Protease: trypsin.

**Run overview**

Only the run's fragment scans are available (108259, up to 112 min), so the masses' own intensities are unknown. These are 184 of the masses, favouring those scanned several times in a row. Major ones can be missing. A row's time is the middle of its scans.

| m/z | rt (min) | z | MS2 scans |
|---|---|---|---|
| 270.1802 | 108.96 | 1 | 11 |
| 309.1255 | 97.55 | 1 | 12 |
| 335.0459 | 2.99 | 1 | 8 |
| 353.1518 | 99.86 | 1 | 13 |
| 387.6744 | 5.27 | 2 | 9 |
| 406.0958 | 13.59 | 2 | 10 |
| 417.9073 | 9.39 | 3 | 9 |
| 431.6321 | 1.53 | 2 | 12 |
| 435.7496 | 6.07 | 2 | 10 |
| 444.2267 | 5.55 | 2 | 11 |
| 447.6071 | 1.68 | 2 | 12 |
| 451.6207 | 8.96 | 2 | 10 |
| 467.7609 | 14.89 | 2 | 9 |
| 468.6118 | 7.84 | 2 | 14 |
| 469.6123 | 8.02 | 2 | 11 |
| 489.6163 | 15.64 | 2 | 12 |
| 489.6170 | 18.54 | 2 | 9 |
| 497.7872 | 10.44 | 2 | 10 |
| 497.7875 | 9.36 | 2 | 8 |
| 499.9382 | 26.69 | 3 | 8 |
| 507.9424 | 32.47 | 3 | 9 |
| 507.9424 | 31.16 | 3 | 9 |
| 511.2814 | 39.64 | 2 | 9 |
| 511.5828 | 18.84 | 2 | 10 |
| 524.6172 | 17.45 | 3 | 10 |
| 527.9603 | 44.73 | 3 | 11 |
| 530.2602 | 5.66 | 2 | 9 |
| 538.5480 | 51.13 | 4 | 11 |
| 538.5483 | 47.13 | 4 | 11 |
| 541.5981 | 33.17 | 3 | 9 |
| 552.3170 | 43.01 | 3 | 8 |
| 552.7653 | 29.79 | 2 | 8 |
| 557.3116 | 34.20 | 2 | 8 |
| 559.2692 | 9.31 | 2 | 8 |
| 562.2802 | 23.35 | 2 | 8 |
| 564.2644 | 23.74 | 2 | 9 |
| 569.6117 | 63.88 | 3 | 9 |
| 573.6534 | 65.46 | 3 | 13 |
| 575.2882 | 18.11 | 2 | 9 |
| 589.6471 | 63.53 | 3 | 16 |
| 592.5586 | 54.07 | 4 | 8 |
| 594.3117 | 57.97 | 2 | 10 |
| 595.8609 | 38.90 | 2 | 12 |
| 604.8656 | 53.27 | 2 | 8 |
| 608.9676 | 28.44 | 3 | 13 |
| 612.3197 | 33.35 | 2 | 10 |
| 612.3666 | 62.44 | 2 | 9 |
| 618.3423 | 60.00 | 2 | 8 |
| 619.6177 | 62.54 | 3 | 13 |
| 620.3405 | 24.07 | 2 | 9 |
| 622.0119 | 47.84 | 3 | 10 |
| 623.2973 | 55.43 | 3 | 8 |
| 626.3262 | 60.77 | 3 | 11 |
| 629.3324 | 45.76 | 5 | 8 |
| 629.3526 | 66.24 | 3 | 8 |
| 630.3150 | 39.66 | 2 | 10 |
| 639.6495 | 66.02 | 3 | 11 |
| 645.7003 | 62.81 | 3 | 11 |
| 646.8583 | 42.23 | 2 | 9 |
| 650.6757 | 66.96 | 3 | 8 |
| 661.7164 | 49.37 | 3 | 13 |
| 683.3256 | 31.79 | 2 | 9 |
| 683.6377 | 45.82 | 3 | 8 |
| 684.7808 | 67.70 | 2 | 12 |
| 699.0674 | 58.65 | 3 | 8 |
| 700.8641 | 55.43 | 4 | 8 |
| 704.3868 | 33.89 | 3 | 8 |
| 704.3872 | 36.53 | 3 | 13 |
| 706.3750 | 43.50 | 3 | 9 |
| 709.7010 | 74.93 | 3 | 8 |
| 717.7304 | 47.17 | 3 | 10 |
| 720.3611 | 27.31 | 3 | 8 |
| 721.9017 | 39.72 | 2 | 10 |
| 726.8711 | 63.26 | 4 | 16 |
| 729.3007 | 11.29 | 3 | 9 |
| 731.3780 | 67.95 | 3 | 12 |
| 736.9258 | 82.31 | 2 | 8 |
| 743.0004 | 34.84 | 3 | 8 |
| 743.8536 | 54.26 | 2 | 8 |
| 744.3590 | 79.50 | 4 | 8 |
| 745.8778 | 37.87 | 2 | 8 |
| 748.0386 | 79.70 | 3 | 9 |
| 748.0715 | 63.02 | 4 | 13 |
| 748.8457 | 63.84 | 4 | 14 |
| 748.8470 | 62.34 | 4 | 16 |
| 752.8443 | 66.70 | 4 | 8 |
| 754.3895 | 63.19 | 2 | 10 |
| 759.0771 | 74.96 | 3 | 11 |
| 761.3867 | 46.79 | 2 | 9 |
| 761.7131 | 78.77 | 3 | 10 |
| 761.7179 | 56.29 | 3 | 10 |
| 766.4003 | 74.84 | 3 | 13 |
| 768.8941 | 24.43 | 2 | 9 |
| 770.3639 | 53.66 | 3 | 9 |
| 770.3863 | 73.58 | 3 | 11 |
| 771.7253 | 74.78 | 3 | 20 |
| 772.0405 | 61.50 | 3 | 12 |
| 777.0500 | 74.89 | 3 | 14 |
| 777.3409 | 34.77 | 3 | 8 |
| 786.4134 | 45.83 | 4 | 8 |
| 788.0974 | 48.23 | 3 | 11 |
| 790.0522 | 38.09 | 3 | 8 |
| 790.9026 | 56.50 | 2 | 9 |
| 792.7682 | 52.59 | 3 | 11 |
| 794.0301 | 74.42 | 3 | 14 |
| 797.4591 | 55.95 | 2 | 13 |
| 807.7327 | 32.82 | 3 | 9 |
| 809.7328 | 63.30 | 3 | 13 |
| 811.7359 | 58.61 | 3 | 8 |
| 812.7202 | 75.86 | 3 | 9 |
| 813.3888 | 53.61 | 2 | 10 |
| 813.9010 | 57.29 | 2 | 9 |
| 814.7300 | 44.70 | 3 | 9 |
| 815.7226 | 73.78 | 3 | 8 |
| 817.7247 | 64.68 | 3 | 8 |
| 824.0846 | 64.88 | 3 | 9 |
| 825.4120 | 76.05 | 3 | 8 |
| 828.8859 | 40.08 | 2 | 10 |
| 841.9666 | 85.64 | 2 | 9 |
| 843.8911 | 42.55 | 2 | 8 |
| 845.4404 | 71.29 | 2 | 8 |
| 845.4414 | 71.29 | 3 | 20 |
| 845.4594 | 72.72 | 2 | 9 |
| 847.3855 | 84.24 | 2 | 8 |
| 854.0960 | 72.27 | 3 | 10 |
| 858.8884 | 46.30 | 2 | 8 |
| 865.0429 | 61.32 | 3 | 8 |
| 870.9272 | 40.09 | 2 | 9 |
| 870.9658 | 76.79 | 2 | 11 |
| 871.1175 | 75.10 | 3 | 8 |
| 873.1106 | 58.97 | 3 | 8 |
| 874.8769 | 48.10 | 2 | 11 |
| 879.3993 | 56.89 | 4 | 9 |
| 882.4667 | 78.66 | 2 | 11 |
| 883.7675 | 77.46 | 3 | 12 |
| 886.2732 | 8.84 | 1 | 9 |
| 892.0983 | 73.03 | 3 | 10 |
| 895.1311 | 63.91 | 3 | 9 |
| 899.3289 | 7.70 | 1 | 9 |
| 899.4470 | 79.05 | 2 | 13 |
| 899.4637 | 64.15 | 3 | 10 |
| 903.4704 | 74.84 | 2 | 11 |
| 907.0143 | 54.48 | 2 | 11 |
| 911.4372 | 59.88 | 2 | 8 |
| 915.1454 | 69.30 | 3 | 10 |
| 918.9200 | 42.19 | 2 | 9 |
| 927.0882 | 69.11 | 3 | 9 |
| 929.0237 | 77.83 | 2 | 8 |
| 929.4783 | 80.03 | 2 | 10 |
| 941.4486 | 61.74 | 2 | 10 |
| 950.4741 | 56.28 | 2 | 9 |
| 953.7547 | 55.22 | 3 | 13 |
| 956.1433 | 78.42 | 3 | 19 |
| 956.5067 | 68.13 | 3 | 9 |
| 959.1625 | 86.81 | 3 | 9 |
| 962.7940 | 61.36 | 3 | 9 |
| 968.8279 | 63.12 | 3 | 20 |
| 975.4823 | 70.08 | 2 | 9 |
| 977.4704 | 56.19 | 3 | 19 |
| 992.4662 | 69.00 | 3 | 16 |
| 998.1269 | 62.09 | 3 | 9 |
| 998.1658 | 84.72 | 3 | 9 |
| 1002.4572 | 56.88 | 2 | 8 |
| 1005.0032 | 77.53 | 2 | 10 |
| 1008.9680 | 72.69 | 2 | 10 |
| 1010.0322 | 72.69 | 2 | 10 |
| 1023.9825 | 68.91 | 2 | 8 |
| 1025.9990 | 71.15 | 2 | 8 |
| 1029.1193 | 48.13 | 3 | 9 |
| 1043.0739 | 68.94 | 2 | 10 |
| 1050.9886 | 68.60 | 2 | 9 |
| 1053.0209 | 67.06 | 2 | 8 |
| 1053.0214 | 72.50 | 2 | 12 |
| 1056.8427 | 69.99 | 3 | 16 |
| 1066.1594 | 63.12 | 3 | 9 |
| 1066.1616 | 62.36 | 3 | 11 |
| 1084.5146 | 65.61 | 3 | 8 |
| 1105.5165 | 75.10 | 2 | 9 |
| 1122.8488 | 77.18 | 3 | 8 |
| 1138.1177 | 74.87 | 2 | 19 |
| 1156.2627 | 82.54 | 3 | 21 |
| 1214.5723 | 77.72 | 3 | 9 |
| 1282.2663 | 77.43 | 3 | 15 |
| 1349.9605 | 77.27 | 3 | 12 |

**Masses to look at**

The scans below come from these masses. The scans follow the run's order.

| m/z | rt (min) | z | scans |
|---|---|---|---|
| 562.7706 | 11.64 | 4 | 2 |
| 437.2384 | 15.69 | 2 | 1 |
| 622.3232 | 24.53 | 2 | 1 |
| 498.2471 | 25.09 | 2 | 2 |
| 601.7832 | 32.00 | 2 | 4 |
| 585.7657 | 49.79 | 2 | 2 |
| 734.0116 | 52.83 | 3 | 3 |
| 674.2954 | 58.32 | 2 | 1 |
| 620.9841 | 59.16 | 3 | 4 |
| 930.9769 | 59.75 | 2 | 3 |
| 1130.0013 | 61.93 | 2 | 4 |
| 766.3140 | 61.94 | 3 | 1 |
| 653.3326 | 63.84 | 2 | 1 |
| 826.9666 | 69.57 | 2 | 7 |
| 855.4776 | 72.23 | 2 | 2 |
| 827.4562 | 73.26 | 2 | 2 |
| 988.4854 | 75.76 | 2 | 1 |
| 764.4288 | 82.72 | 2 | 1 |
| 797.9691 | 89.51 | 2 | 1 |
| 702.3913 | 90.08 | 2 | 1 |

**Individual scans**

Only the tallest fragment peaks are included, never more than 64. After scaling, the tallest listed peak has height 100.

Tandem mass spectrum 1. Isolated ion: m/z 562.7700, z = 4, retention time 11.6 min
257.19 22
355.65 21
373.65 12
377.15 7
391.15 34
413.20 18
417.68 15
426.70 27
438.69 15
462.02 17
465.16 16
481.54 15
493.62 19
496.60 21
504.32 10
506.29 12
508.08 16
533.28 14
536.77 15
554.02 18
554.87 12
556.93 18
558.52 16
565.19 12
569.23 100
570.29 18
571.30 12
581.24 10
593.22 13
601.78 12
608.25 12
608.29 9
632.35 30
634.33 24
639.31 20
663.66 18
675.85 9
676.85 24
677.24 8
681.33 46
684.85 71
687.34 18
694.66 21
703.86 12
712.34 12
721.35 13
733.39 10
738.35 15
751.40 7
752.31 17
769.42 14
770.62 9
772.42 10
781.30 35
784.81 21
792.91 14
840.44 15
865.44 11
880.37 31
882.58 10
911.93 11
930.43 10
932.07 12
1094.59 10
Fragment ions: b_7^2+ at 391.15, int(PDVT) at 413.20, precursor-17^4+ at 558.52, b_5 at 569.23, y_9^2+ at 570.29, y_5 at 632.35, y_10^2+ at 634.33, y_11-18^2+ at 675.85, y_11^2+ at 684.85, y_17^3+ at 687.34, y_6-18 at 751.40, y_6 at 769.42, b_7 at 781.30, y_14^2+ at 840.44, b_8 at 880.37
Leading candidate: STQHDPDVTQEQIHEDIKK
Reliability: 90%
Close rivals: none

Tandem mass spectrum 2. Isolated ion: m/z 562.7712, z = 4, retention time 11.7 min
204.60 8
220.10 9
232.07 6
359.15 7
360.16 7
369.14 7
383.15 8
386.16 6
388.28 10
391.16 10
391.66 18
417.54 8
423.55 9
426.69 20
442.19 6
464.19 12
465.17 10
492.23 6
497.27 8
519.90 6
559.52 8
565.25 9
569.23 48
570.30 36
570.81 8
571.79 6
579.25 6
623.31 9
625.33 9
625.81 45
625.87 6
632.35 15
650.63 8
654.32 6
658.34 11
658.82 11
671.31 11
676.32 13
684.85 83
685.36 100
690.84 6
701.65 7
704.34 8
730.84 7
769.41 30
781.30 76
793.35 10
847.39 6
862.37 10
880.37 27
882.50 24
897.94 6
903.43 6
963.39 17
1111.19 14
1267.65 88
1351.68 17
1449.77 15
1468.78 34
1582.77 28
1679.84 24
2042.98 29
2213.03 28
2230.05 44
Same precursor as scan 1 and at about the same time. Shared peaks include scan 1's b_5, b_7, b_7^2+, b_8, y_6, y_9^2+ and y_11^2+.
Fragment ions: int(QEQ) at 386.16, b_7^2+ at 391.16, int(HDPD) at 465.17, y_8-17^2+ at 497.27, b_5 at 569.23, y_9^2+ at 570.30, y_10-18^2+ at 625.33, y_10-17^2+ at 625.81, y_11^2+ at 684.85, y_11^2+ 13C at 685.36, y_6 at 769.41, b_7 at 781.30, b_8-18 at 862.37, b_8 at 880.37, y_7 at 882.50, y_15^2+ at 897.94, y_10 at 1267.65, y_11-17 at 1351.68, y_12-18 at 1449.77, y_14 at 1679.84
Leading candidate: STQHDPDVTQEQIHEDIKK
Reliability: 90%
Close rivals: none

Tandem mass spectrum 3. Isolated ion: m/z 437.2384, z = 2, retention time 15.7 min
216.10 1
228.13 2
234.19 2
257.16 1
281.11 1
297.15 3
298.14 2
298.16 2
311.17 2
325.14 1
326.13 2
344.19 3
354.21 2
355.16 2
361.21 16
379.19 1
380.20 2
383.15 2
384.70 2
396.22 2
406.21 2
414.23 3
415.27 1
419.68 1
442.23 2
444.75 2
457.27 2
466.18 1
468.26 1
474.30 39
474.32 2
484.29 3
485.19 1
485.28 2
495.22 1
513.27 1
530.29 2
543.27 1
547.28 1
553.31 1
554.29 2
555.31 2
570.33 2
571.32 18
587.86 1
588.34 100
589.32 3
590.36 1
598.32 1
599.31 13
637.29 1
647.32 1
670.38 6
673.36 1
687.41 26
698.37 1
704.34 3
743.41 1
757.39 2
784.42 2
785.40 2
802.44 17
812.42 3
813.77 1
Fragment ions: int(NL) at 228.13, y_2-17 at 257.16, y_3-17 at 344.19, y_3 at 361.21, b_4-17 at 383.15, int(VNLS) at 414.23, int(DVNL) at 442.23, y_4-17 at 457.27, y_4 at 474.30, b_5 at 513.27, y_5-18 at 570.33, y_5-17 at 571.32, y_5 at 588.34, y_6-17 at 670.38, y_6 at 687.41, y_7-18 at 784.42, y_7-17 at 785.40, y_7 at 802.44
Leading candidate: ADVNLSVR
Reliability: 98%
Close rivals: none

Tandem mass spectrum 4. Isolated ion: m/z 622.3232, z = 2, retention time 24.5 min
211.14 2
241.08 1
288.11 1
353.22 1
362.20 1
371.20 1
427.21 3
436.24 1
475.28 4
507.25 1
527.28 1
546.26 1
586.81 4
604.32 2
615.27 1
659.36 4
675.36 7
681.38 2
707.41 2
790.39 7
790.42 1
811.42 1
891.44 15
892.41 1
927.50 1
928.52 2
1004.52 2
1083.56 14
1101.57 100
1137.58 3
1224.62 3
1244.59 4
Fragment ions: b_4 at 353.22, y_4 at 362.20, y_5 at 475.28, y_12^2+ at 586.81, y_6 at 604.32, y_7 at 675.36, y_8 at 790.39, y_9 at 891.44, y_10 at 1004.52, y_11-18 at 1083.56, y_11 at 1101.57
Leading candidate: AAPLTDAELASGK
Reliability: 99%
Close rivals: none

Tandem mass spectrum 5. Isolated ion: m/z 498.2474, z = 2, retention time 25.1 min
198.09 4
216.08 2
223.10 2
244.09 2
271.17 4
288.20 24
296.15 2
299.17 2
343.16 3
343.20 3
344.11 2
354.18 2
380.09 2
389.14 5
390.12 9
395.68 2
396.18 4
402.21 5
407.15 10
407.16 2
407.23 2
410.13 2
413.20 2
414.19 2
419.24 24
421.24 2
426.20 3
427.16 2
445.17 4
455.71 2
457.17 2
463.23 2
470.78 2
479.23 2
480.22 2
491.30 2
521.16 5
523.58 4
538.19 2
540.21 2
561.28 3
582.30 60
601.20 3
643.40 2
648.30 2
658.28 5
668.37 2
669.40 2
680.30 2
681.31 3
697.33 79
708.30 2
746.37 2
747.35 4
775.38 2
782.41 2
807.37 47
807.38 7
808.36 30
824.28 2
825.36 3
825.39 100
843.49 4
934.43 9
Fragment ions: int(QD) at 244.09, a_3 at 271.17, y_2 at 288.20, b_3 at 299.17, int(VQD) at 343.16, b_4-18 at 396.18, y_3-17 at 402.21, int(DYM) at 410.13, y_6^2+ at 413.20, b_4 at 414.19, y_3 at 419.24, int(QDYM) at 538.19, y_4 at 582.30, y_5-17 at 680.30, y_5 at 697.33, b_6 at 708.30, y_6-18 at 807.38, y_6-17 at 808.36, y_6 at 825.39
Leading candidate: AVQDYMIR
Reliability: 50%
Close rivals: AVQDYMLR [50%]

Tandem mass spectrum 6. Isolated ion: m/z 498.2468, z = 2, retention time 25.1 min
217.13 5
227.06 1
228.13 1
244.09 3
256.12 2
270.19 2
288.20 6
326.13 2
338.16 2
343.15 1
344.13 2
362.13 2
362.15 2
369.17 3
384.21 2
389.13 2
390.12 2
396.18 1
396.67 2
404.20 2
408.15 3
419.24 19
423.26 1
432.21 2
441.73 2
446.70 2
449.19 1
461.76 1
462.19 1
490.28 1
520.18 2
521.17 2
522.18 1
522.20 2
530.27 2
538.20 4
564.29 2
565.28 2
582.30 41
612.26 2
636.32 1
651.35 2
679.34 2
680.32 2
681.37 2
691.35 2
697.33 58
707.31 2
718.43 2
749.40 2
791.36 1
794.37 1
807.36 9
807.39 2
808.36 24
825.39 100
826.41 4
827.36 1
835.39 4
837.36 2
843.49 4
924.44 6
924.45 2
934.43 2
Fragment ions: int(VQ) at 228.13, y_2-18 at 270.19, y_2 at 288.20, b_4-18 at 396.18, y_3 at 419.24, int(QDYM) at 538.20, y_4-18 at 564.29, y_4-17 at 565.28, y_4 at 582.30, y_5 at 697.33, y_6-18 at 807.39, y_6-17 at 808.36, y_6 at 825.39, y_7 at 924.45
Leading candidate: AVQDYMIR
Reliability: 50%
Close rivals: AVQDYMLR [50%]

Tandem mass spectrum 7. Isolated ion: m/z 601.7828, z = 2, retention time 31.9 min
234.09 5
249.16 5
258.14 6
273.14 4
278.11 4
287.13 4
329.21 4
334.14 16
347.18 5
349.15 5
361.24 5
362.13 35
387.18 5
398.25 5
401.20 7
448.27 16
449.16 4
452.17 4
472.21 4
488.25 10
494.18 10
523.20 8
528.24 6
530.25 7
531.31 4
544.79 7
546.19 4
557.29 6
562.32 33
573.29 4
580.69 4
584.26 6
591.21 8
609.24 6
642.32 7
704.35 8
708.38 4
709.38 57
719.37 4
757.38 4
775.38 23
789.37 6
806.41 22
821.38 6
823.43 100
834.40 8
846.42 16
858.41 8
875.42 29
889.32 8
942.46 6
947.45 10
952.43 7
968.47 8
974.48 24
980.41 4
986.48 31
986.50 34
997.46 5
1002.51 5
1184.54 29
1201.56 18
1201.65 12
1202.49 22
Fragment ions: int(FNS) at 349.15, y_3 at 361.24, b_3-18 at 362.13, y_4 at 448.27, b_4 at 494.18, y_5 at 562.32, y_6 at 709.38, y_7-17 at 806.41, y_7 at 823.43, y_8-18 at 968.47, y_8 at 986.50
Leading candidate: DTYNFNSITK
Reliability: 99%
Close rivals: none

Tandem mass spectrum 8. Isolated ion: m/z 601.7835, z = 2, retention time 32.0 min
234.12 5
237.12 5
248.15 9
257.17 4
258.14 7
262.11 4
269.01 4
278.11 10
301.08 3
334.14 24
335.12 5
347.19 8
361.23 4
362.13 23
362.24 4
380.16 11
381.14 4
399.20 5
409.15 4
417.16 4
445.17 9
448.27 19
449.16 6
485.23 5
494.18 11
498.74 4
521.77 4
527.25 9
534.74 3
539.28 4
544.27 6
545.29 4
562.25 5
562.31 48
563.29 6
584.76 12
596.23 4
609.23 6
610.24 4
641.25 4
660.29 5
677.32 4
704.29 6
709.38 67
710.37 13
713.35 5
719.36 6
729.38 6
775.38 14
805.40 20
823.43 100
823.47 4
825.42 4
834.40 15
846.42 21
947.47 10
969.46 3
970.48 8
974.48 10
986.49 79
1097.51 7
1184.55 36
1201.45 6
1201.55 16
Same precursor as scan 7 and at about the same time. The peaks in common include that scan's b_4, y_4, y_5, y_6, y_7 and y_8.
Fragment ions: y_2 at 248.15, b_3-18 at 362.13, y_4 at 448.27, y_8-17^2+ at 485.23, b_4 at 494.18, y_9^2+ at 544.27, y_5-17 at 545.29, y_5 at 562.31, b_5 at 641.25, y_6 at 709.38, y_7 at 823.43, y_8-17 at 969.46, y_8 at 986.49
Leading candidate: DTYNFNSITK
Reliability: 99%
Close rivals: none

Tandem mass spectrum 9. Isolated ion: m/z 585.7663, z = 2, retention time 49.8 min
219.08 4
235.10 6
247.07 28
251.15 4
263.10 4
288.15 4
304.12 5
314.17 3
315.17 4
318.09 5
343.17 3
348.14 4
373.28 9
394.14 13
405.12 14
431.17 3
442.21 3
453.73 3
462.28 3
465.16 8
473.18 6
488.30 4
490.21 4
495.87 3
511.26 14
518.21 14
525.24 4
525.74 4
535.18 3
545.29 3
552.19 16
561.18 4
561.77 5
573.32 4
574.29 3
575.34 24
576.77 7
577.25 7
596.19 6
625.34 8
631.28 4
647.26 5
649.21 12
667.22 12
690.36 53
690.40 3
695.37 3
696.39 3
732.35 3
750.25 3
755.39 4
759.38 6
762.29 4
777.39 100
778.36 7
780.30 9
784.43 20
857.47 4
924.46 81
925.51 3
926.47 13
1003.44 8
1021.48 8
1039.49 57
Fragment ions: a_2 at 219.08, b_2 at 247.07, int(DF) at 263.10, int(DSD) at 318.09, y_3 at 373.28, b_3 at 394.14, int(SDSD) at 405.12, int(DSDL) at 431.17, y_8-18^2+ at 453.73, int(DFSD) at 465.16, y_4 at 488.30, y_5 at 575.34, precursor-18^2+ at 576.77, precursor-17^2+ at 577.25, b_5 at 596.19, y_6 at 690.36, y_7-18 at 759.38, y_7 at 777.39, y_8 at 924.46, y_9-18 at 1021.48, y_9 at 1039.49
Leading candidate: MDFSDSDLLK
Reliability: 99%
Close rivals: none

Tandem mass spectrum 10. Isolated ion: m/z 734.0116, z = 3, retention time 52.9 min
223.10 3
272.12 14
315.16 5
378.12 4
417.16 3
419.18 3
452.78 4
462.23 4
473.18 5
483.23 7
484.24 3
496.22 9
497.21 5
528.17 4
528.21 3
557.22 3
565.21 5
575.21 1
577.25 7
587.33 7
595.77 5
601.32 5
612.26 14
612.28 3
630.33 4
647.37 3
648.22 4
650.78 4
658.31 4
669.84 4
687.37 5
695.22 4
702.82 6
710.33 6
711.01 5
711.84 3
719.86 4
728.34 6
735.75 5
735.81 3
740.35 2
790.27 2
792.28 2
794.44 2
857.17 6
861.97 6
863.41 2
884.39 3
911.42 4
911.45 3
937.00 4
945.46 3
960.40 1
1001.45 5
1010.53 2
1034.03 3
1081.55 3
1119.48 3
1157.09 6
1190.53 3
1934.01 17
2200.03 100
Fragment ions: b_3 at 315.16, b_4 at 462.23, b_9^2+ at 496.22, b_5 at 577.25, b_11^2+ at 595.77, y_5 at 612.28, y_11^2+ at 669.84, precursor-17^3+ at 728.34, y_7 at 911.45, y_8 at 1010.53, y_9 at 1081.55, b_10 at 1119.48, b_11 at 1190.53, precursor at 2200.03
Leading candidate: AKDFDDAVEQAVWLEHGNR
Reliability: 90%
Close rivals: none

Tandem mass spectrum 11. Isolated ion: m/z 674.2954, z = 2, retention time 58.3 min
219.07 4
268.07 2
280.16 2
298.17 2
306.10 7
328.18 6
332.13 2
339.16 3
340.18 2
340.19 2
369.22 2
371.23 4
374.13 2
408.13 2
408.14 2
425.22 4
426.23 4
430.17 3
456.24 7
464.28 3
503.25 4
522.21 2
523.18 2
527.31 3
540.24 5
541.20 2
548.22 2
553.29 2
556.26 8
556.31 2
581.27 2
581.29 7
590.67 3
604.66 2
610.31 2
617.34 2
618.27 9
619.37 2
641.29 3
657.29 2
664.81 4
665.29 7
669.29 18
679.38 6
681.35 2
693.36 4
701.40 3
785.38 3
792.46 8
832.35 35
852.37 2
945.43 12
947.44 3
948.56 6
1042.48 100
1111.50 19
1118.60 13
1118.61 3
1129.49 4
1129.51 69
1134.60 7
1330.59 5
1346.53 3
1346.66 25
Fragment ions: int(SPL) at 298.17, int(YED) at 408.14, y_3 at 425.22, int(PLYE) at 503.25, int(EDFM) at 523.18, y_4 at 540.24, y_9-18^2+ at 556.26, precursor-18^2+ at 665.29, y_5 at 669.29, y_6 at 832.35, y_7 at 945.43, y_8 at 1042.48, y_9-18 at 1111.50, y_9 at 1129.51
Leading candidate: SMSPLYEDFMK
Reliability: 99%
Close rivals: none

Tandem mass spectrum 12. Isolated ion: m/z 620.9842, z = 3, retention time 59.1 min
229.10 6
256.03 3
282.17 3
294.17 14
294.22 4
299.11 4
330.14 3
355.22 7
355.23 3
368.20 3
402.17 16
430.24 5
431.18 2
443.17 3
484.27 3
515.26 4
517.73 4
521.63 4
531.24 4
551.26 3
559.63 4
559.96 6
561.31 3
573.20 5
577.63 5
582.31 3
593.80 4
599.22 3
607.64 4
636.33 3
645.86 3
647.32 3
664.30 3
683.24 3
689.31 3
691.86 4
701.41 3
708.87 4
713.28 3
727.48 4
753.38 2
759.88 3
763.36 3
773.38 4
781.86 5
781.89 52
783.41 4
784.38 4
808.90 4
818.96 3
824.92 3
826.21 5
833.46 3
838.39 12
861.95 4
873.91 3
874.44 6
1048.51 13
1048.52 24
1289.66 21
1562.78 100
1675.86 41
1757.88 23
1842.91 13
Fragment ions: int(LQL) at 355.23, y_11-18^2+ at 636.33, y_6-18 at 763.36, y_13-17^2+ at 773.38, y_13^2+ at 781.89, b_14^2+ at 784.38, y_7 at 838.39, y_9 at 1048.52, y_11 at 1289.66, y_13 at 1562.78, y_14 at 1675.86
Leading candidate: NAIC(+57.02)LQLPIGKEDDFK
Reliability: 90%
Close rivals: none

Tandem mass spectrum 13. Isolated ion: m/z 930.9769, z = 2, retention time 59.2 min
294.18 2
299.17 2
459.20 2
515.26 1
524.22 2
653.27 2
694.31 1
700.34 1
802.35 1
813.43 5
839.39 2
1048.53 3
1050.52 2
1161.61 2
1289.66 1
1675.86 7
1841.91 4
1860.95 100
Same neutral mass as scan 12, in a different charge state and at about the same time. The peaks in common include that scan's y_9, y_11 and y_14.
Fragment ions: y_2 at 294.18, b_3 at 299.17, b_4 at 459.20, y_4 at 524.22, y_5 at 653.27, b_6 at 700.34, b_7 at 813.43, y_9 at 1048.53, y_10 at 1161.61, y_11 at 1289.66, y_14 at 1675.86, precursor at 1860.95
Leading candidate: NAIC(+57.02)LQLPIGKEDDFK
Reliability: 90%
Close rivals: none

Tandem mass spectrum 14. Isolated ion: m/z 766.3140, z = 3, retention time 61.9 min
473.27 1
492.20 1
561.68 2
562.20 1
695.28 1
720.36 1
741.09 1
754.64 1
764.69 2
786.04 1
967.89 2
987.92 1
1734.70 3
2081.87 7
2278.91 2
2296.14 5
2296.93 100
Fragment ions: y_5 at 473.27, b_4 at 492.20, y_18^2+ at 967.89, y_16 at 1734.70, y_19 at 2081.87, precursor at 2296.93
Leading candidate: SQFEASGDFDSVDC(+57.02)QIAGLGR and a calcium ion in place of two protons (+37.947 Da), position not fixed by the fragments
Reliability: 40%
Close rivals: none

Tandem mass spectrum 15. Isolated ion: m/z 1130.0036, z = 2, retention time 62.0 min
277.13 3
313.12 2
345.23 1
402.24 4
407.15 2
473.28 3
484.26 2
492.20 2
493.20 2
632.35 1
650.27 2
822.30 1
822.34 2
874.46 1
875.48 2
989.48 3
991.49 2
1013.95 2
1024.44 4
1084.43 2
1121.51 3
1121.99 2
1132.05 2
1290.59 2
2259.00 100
Fragment ions: y_3 at 345.23, y_4 at 402.24, y_5 at 473.28, b_4 at 492.20, b_6 at 650.27, b_8 at 822.34, y_8 at 874.46, y_9 at 989.48, y_19-17^2+ at 1013.95, b_10 at 1084.43, y_12 at 1290.59, precursor at 2259.00
Leading candidate: SQFEASGDFDSVDC(+57.02)QIAGLGR
Reliability: 99%
Close rivals: none

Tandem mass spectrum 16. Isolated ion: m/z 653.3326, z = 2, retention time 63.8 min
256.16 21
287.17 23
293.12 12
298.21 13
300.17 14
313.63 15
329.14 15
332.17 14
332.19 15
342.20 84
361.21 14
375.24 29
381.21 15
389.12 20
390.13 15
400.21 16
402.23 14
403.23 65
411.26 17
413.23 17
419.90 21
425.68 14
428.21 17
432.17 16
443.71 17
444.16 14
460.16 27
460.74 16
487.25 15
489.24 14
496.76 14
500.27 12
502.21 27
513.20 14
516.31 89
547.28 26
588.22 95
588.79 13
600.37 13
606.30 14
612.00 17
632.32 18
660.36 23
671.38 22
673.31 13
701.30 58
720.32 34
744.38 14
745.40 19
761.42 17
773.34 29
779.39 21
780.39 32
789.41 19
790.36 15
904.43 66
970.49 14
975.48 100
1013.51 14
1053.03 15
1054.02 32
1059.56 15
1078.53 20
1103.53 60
Fragment ions: b_3 at 256.16, int(AFL) at 332.19, a_4 at 375.24, int(GSED) at 389.12, y_4 at 402.23, b_4 at 403.23, int(DAQL) at 428.21, b_5 at 516.31, b_7 at 660.36, b_8 at 789.41, y_8 at 790.36, b_9 at 904.43, b_10 at 975.48, b_11 at 1103.53
Leading candidate: LAAFLGSEDAQLA
Reliability: 99%
Close rivals: none

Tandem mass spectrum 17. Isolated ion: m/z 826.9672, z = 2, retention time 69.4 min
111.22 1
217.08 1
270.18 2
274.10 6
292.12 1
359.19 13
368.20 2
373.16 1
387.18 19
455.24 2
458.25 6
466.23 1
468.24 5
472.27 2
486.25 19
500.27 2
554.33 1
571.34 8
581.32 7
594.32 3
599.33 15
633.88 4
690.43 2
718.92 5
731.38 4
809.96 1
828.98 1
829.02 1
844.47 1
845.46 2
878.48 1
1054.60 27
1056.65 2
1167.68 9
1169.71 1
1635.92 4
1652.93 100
Fragment ions: int(GIV) at 270.18, b_3 at 274.10, a_4 at 359.19, b_4 at 387.18, a_5 at 458.25, b_5-18 at 468.24, b_5 at 486.25, a_6 at 571.34, b_6-18 at 581.32, y_5 at 594.32, b_6 at 599.33, y_11^2+ at 633.88, y_12^2+ at 690.43, y_13^2+ at 718.92, y_6 at 731.38, y_7 at 844.47, y_9 at 1054.60, y_10 at 1167.68, precursor at 1652.93
Leading candidate: TDGIVLPILHLNGYK
Reliability: 99%
Close rivals: none

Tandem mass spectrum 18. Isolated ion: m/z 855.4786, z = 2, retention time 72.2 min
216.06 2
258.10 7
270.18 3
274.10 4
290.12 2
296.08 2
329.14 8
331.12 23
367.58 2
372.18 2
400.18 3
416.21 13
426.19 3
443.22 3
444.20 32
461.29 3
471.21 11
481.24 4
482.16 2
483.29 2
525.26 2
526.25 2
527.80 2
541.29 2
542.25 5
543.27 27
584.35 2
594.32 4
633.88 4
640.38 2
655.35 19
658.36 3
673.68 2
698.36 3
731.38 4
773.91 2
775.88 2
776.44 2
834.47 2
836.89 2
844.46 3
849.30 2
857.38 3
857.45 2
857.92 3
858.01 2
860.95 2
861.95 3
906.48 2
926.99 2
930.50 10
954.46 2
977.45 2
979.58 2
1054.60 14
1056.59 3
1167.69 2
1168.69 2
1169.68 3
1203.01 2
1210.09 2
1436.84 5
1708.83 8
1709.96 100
Against scan 17, the neutral mass is about 57.02 Da heavier. Recurring here: scan 17's y_5, y_6, y_7, y_9, y_10 and y_11^2+. Moved by the same mass: scan 17's b_3 to 331.12, b_4 to 444.20, b_5 to 543.27.
Fragment ions: int(GIV) at 270.18, b_2 at 274.10, b_3 at 331.12, b_4-18 at 426.19, b_4 at 444.20, int(PILH) at 461.29, y_4 at 481.24, b_5-18 at 525.26, y_9^2+ at 527.80, b_5 at 543.27, y_10^2+ at 584.35, y_5 at 594.32, y_11^2+ at 633.88, y_6 at 731.38, b_14-17^2+ at 773.91, y_14^2+ at 776.44, y_7 at 844.46, b_9 at 979.58, y_9 at 1054.60, y_10 at 1167.69, y_10 13C at 1168.69, y_13 at 1436.84, precursor at 1709.96
Leading candidate: (+57.02)-TDGIVLPILHLNGYK
Reliability: 85%
Close rivals: none

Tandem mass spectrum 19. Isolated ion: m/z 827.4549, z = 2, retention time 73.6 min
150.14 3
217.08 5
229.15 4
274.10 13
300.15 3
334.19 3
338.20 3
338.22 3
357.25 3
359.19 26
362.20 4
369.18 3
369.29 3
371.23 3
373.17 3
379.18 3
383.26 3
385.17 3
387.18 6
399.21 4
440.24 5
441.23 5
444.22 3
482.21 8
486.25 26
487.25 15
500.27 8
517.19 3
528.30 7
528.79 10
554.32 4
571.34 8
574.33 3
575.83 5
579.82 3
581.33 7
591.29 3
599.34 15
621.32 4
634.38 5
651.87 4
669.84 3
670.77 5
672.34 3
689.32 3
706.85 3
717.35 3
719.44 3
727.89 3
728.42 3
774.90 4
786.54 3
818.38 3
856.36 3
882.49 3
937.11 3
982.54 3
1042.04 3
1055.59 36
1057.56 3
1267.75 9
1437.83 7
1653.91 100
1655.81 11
Fragment ions: nothing assigned
Leading candidate: not identified

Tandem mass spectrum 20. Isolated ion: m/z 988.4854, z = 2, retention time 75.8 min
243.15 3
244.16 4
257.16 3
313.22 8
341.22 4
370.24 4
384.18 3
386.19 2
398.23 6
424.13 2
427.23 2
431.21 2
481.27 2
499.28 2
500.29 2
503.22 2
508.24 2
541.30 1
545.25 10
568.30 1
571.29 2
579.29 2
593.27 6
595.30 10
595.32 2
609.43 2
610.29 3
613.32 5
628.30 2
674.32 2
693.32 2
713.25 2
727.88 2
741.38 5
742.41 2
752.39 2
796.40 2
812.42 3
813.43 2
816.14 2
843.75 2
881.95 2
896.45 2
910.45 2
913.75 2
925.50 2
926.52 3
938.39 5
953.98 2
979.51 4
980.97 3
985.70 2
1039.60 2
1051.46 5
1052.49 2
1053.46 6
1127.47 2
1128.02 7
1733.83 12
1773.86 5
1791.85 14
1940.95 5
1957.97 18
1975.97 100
Fragment ions: y_2 at 244.16, a_4 at 313.22, b_4 at 341.22, a_5 at 370.24, b_5 at 398.23, int(NQAI) at 427.23, b_6-18 at 481.27, b_6 at 499.28, y_5 at 545.25, b_7-18 at 595.32, b_7 at 613.32, y_6-18 at 674.32, b_8 at 741.38, b_9 at 812.42, b_10 at 925.50, y_8 at 938.39, y_9 at 1051.46, y_17-18 at 1773.86, y_17 at 1791.85, precursor at 1975.97
Leading candidate: ALGVGTNQAILDMFGDEPK
Reliability: 99%
Close rivals: none

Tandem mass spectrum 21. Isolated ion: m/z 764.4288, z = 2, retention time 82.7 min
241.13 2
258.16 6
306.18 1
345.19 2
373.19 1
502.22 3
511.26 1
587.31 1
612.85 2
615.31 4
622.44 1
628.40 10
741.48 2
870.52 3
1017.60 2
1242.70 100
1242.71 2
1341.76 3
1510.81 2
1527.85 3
Fragment ions: a_2 at 258.16, int(PGAF) at 373.19, b_5 at 511.26, y_12-18^2+ at 612.85, int(PGAFEI) at 615.31, y_6 at 628.40, y_7 at 741.48, y_8 at 870.52, y_9 at 1017.60, y_12 at 1242.71, y_13 at 1341.76, precursor at 1527.85
Leading candidate: WVPGAFEIPLIASK
Reliability: 90%
Close rivals: none

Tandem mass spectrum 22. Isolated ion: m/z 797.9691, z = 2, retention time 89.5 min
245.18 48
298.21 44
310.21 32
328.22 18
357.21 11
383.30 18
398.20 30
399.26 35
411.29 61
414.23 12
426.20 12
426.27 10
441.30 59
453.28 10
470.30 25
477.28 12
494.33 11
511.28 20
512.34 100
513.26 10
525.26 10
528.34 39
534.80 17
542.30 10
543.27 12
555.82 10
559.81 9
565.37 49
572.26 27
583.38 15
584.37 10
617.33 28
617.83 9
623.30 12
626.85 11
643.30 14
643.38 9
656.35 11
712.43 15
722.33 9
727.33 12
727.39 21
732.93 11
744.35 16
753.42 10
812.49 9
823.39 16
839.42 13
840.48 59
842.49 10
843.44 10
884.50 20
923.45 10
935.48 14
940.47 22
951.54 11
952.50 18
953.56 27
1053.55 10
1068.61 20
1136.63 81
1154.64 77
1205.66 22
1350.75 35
Fragment ions: y_2 at 245.18, b_3 at 298.21, int(PVI) at 310.21, int(LLT) at 328.22, a_4 at 383.30, int(NSPV) at 398.20, int(LLTA) at 399.26, b_4 at 411.29, int(LTAQ) at 414.23, y_4 at 441.30, b_5-18 at 494.33, b_5 at 512.34, y_5 at 528.34, b_6-18 at 565.37, b_6 at 583.38, b_8 at 840.48, y_8 at 884.50, b_9 at 953.56, b_11-18 at 1136.63, b_11 at 1154.64, b_13 at 1350.75
Leading candidate: AILLTAQELNSPVIL
Reliability: 99%
Close rivals: none

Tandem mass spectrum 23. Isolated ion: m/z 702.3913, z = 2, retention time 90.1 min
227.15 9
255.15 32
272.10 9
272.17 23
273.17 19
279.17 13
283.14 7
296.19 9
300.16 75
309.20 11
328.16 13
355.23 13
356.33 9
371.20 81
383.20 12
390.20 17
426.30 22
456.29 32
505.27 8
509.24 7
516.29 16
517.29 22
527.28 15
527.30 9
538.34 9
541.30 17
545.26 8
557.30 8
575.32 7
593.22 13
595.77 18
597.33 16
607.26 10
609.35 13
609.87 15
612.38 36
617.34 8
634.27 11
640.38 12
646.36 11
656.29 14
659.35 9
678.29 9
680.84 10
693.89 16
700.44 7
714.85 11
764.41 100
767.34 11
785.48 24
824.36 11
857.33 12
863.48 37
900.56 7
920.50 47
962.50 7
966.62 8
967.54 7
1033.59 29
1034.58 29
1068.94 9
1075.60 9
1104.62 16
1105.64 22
Fragment ions: a_2 at 272.17, b_2 at 300.16, int(LALG) at 355.23, b_3 at 371.20, y_4 at 516.29, y_9^2+ at 517.29, b_5 at 541.30, y_11^2+ at 609.35, a_6 at 612.38, y_5 at 617.34, b_6 at 640.38, precursor-17^2+ at 693.89, y_6 at 764.41, y_7 at 863.48, y_8 at 920.50, b_9-18 at 967.54, y_9 at 1033.59, y_9 13C at 1034.58, y_10 at 1104.62
Leading candidate: WLALGVFTPLMR
Reliability: 99%
Close rivals: none

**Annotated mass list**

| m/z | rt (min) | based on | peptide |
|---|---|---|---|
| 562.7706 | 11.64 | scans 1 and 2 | STQHDPDVTQEQIHEDIKK |
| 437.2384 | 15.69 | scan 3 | ADVNLSVR |
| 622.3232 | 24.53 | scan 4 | AAPLTDAELASGK |
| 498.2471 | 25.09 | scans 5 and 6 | AVQDYMIR (I or L uncertain) |
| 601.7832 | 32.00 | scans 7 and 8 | DTYNFNSITK |
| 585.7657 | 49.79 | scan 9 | MDFSDSDLLK |
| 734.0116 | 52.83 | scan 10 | AKDFDDAVEQAVWLEHGNR |
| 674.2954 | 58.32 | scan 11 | SMSPLYEDFMK |
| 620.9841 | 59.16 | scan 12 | NAIC(+57.02)LQLPIGKEDDFK |
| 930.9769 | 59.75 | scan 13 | NAIC(+57.02)LQLPIGKEDDFK |
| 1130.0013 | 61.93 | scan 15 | SQFEASGDFDSVDC(+57.02)QIAGLGR |
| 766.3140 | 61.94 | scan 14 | SQFEASGDFDSVDC(+57.02)QIAGLGR and a calcium ion in place of two protons (+37.947 Da), position not fixed by the fragments (only a guess) |
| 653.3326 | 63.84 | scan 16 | LAAFLGSEDAQLA |
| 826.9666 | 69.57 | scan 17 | TDGIVLPILHLNGYK |
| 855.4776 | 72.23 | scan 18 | (+57.02)-TDGIVLPILHLNGYK |
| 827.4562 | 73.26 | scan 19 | unknown |
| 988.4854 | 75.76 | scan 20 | ALGVGTNQAILDMFGDEPK |
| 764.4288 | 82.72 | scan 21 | WVPGAFEIPLIASK |
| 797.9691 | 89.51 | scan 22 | AILLTAQELNSPVIL |
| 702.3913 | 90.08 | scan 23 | WLALGVFTPLMR |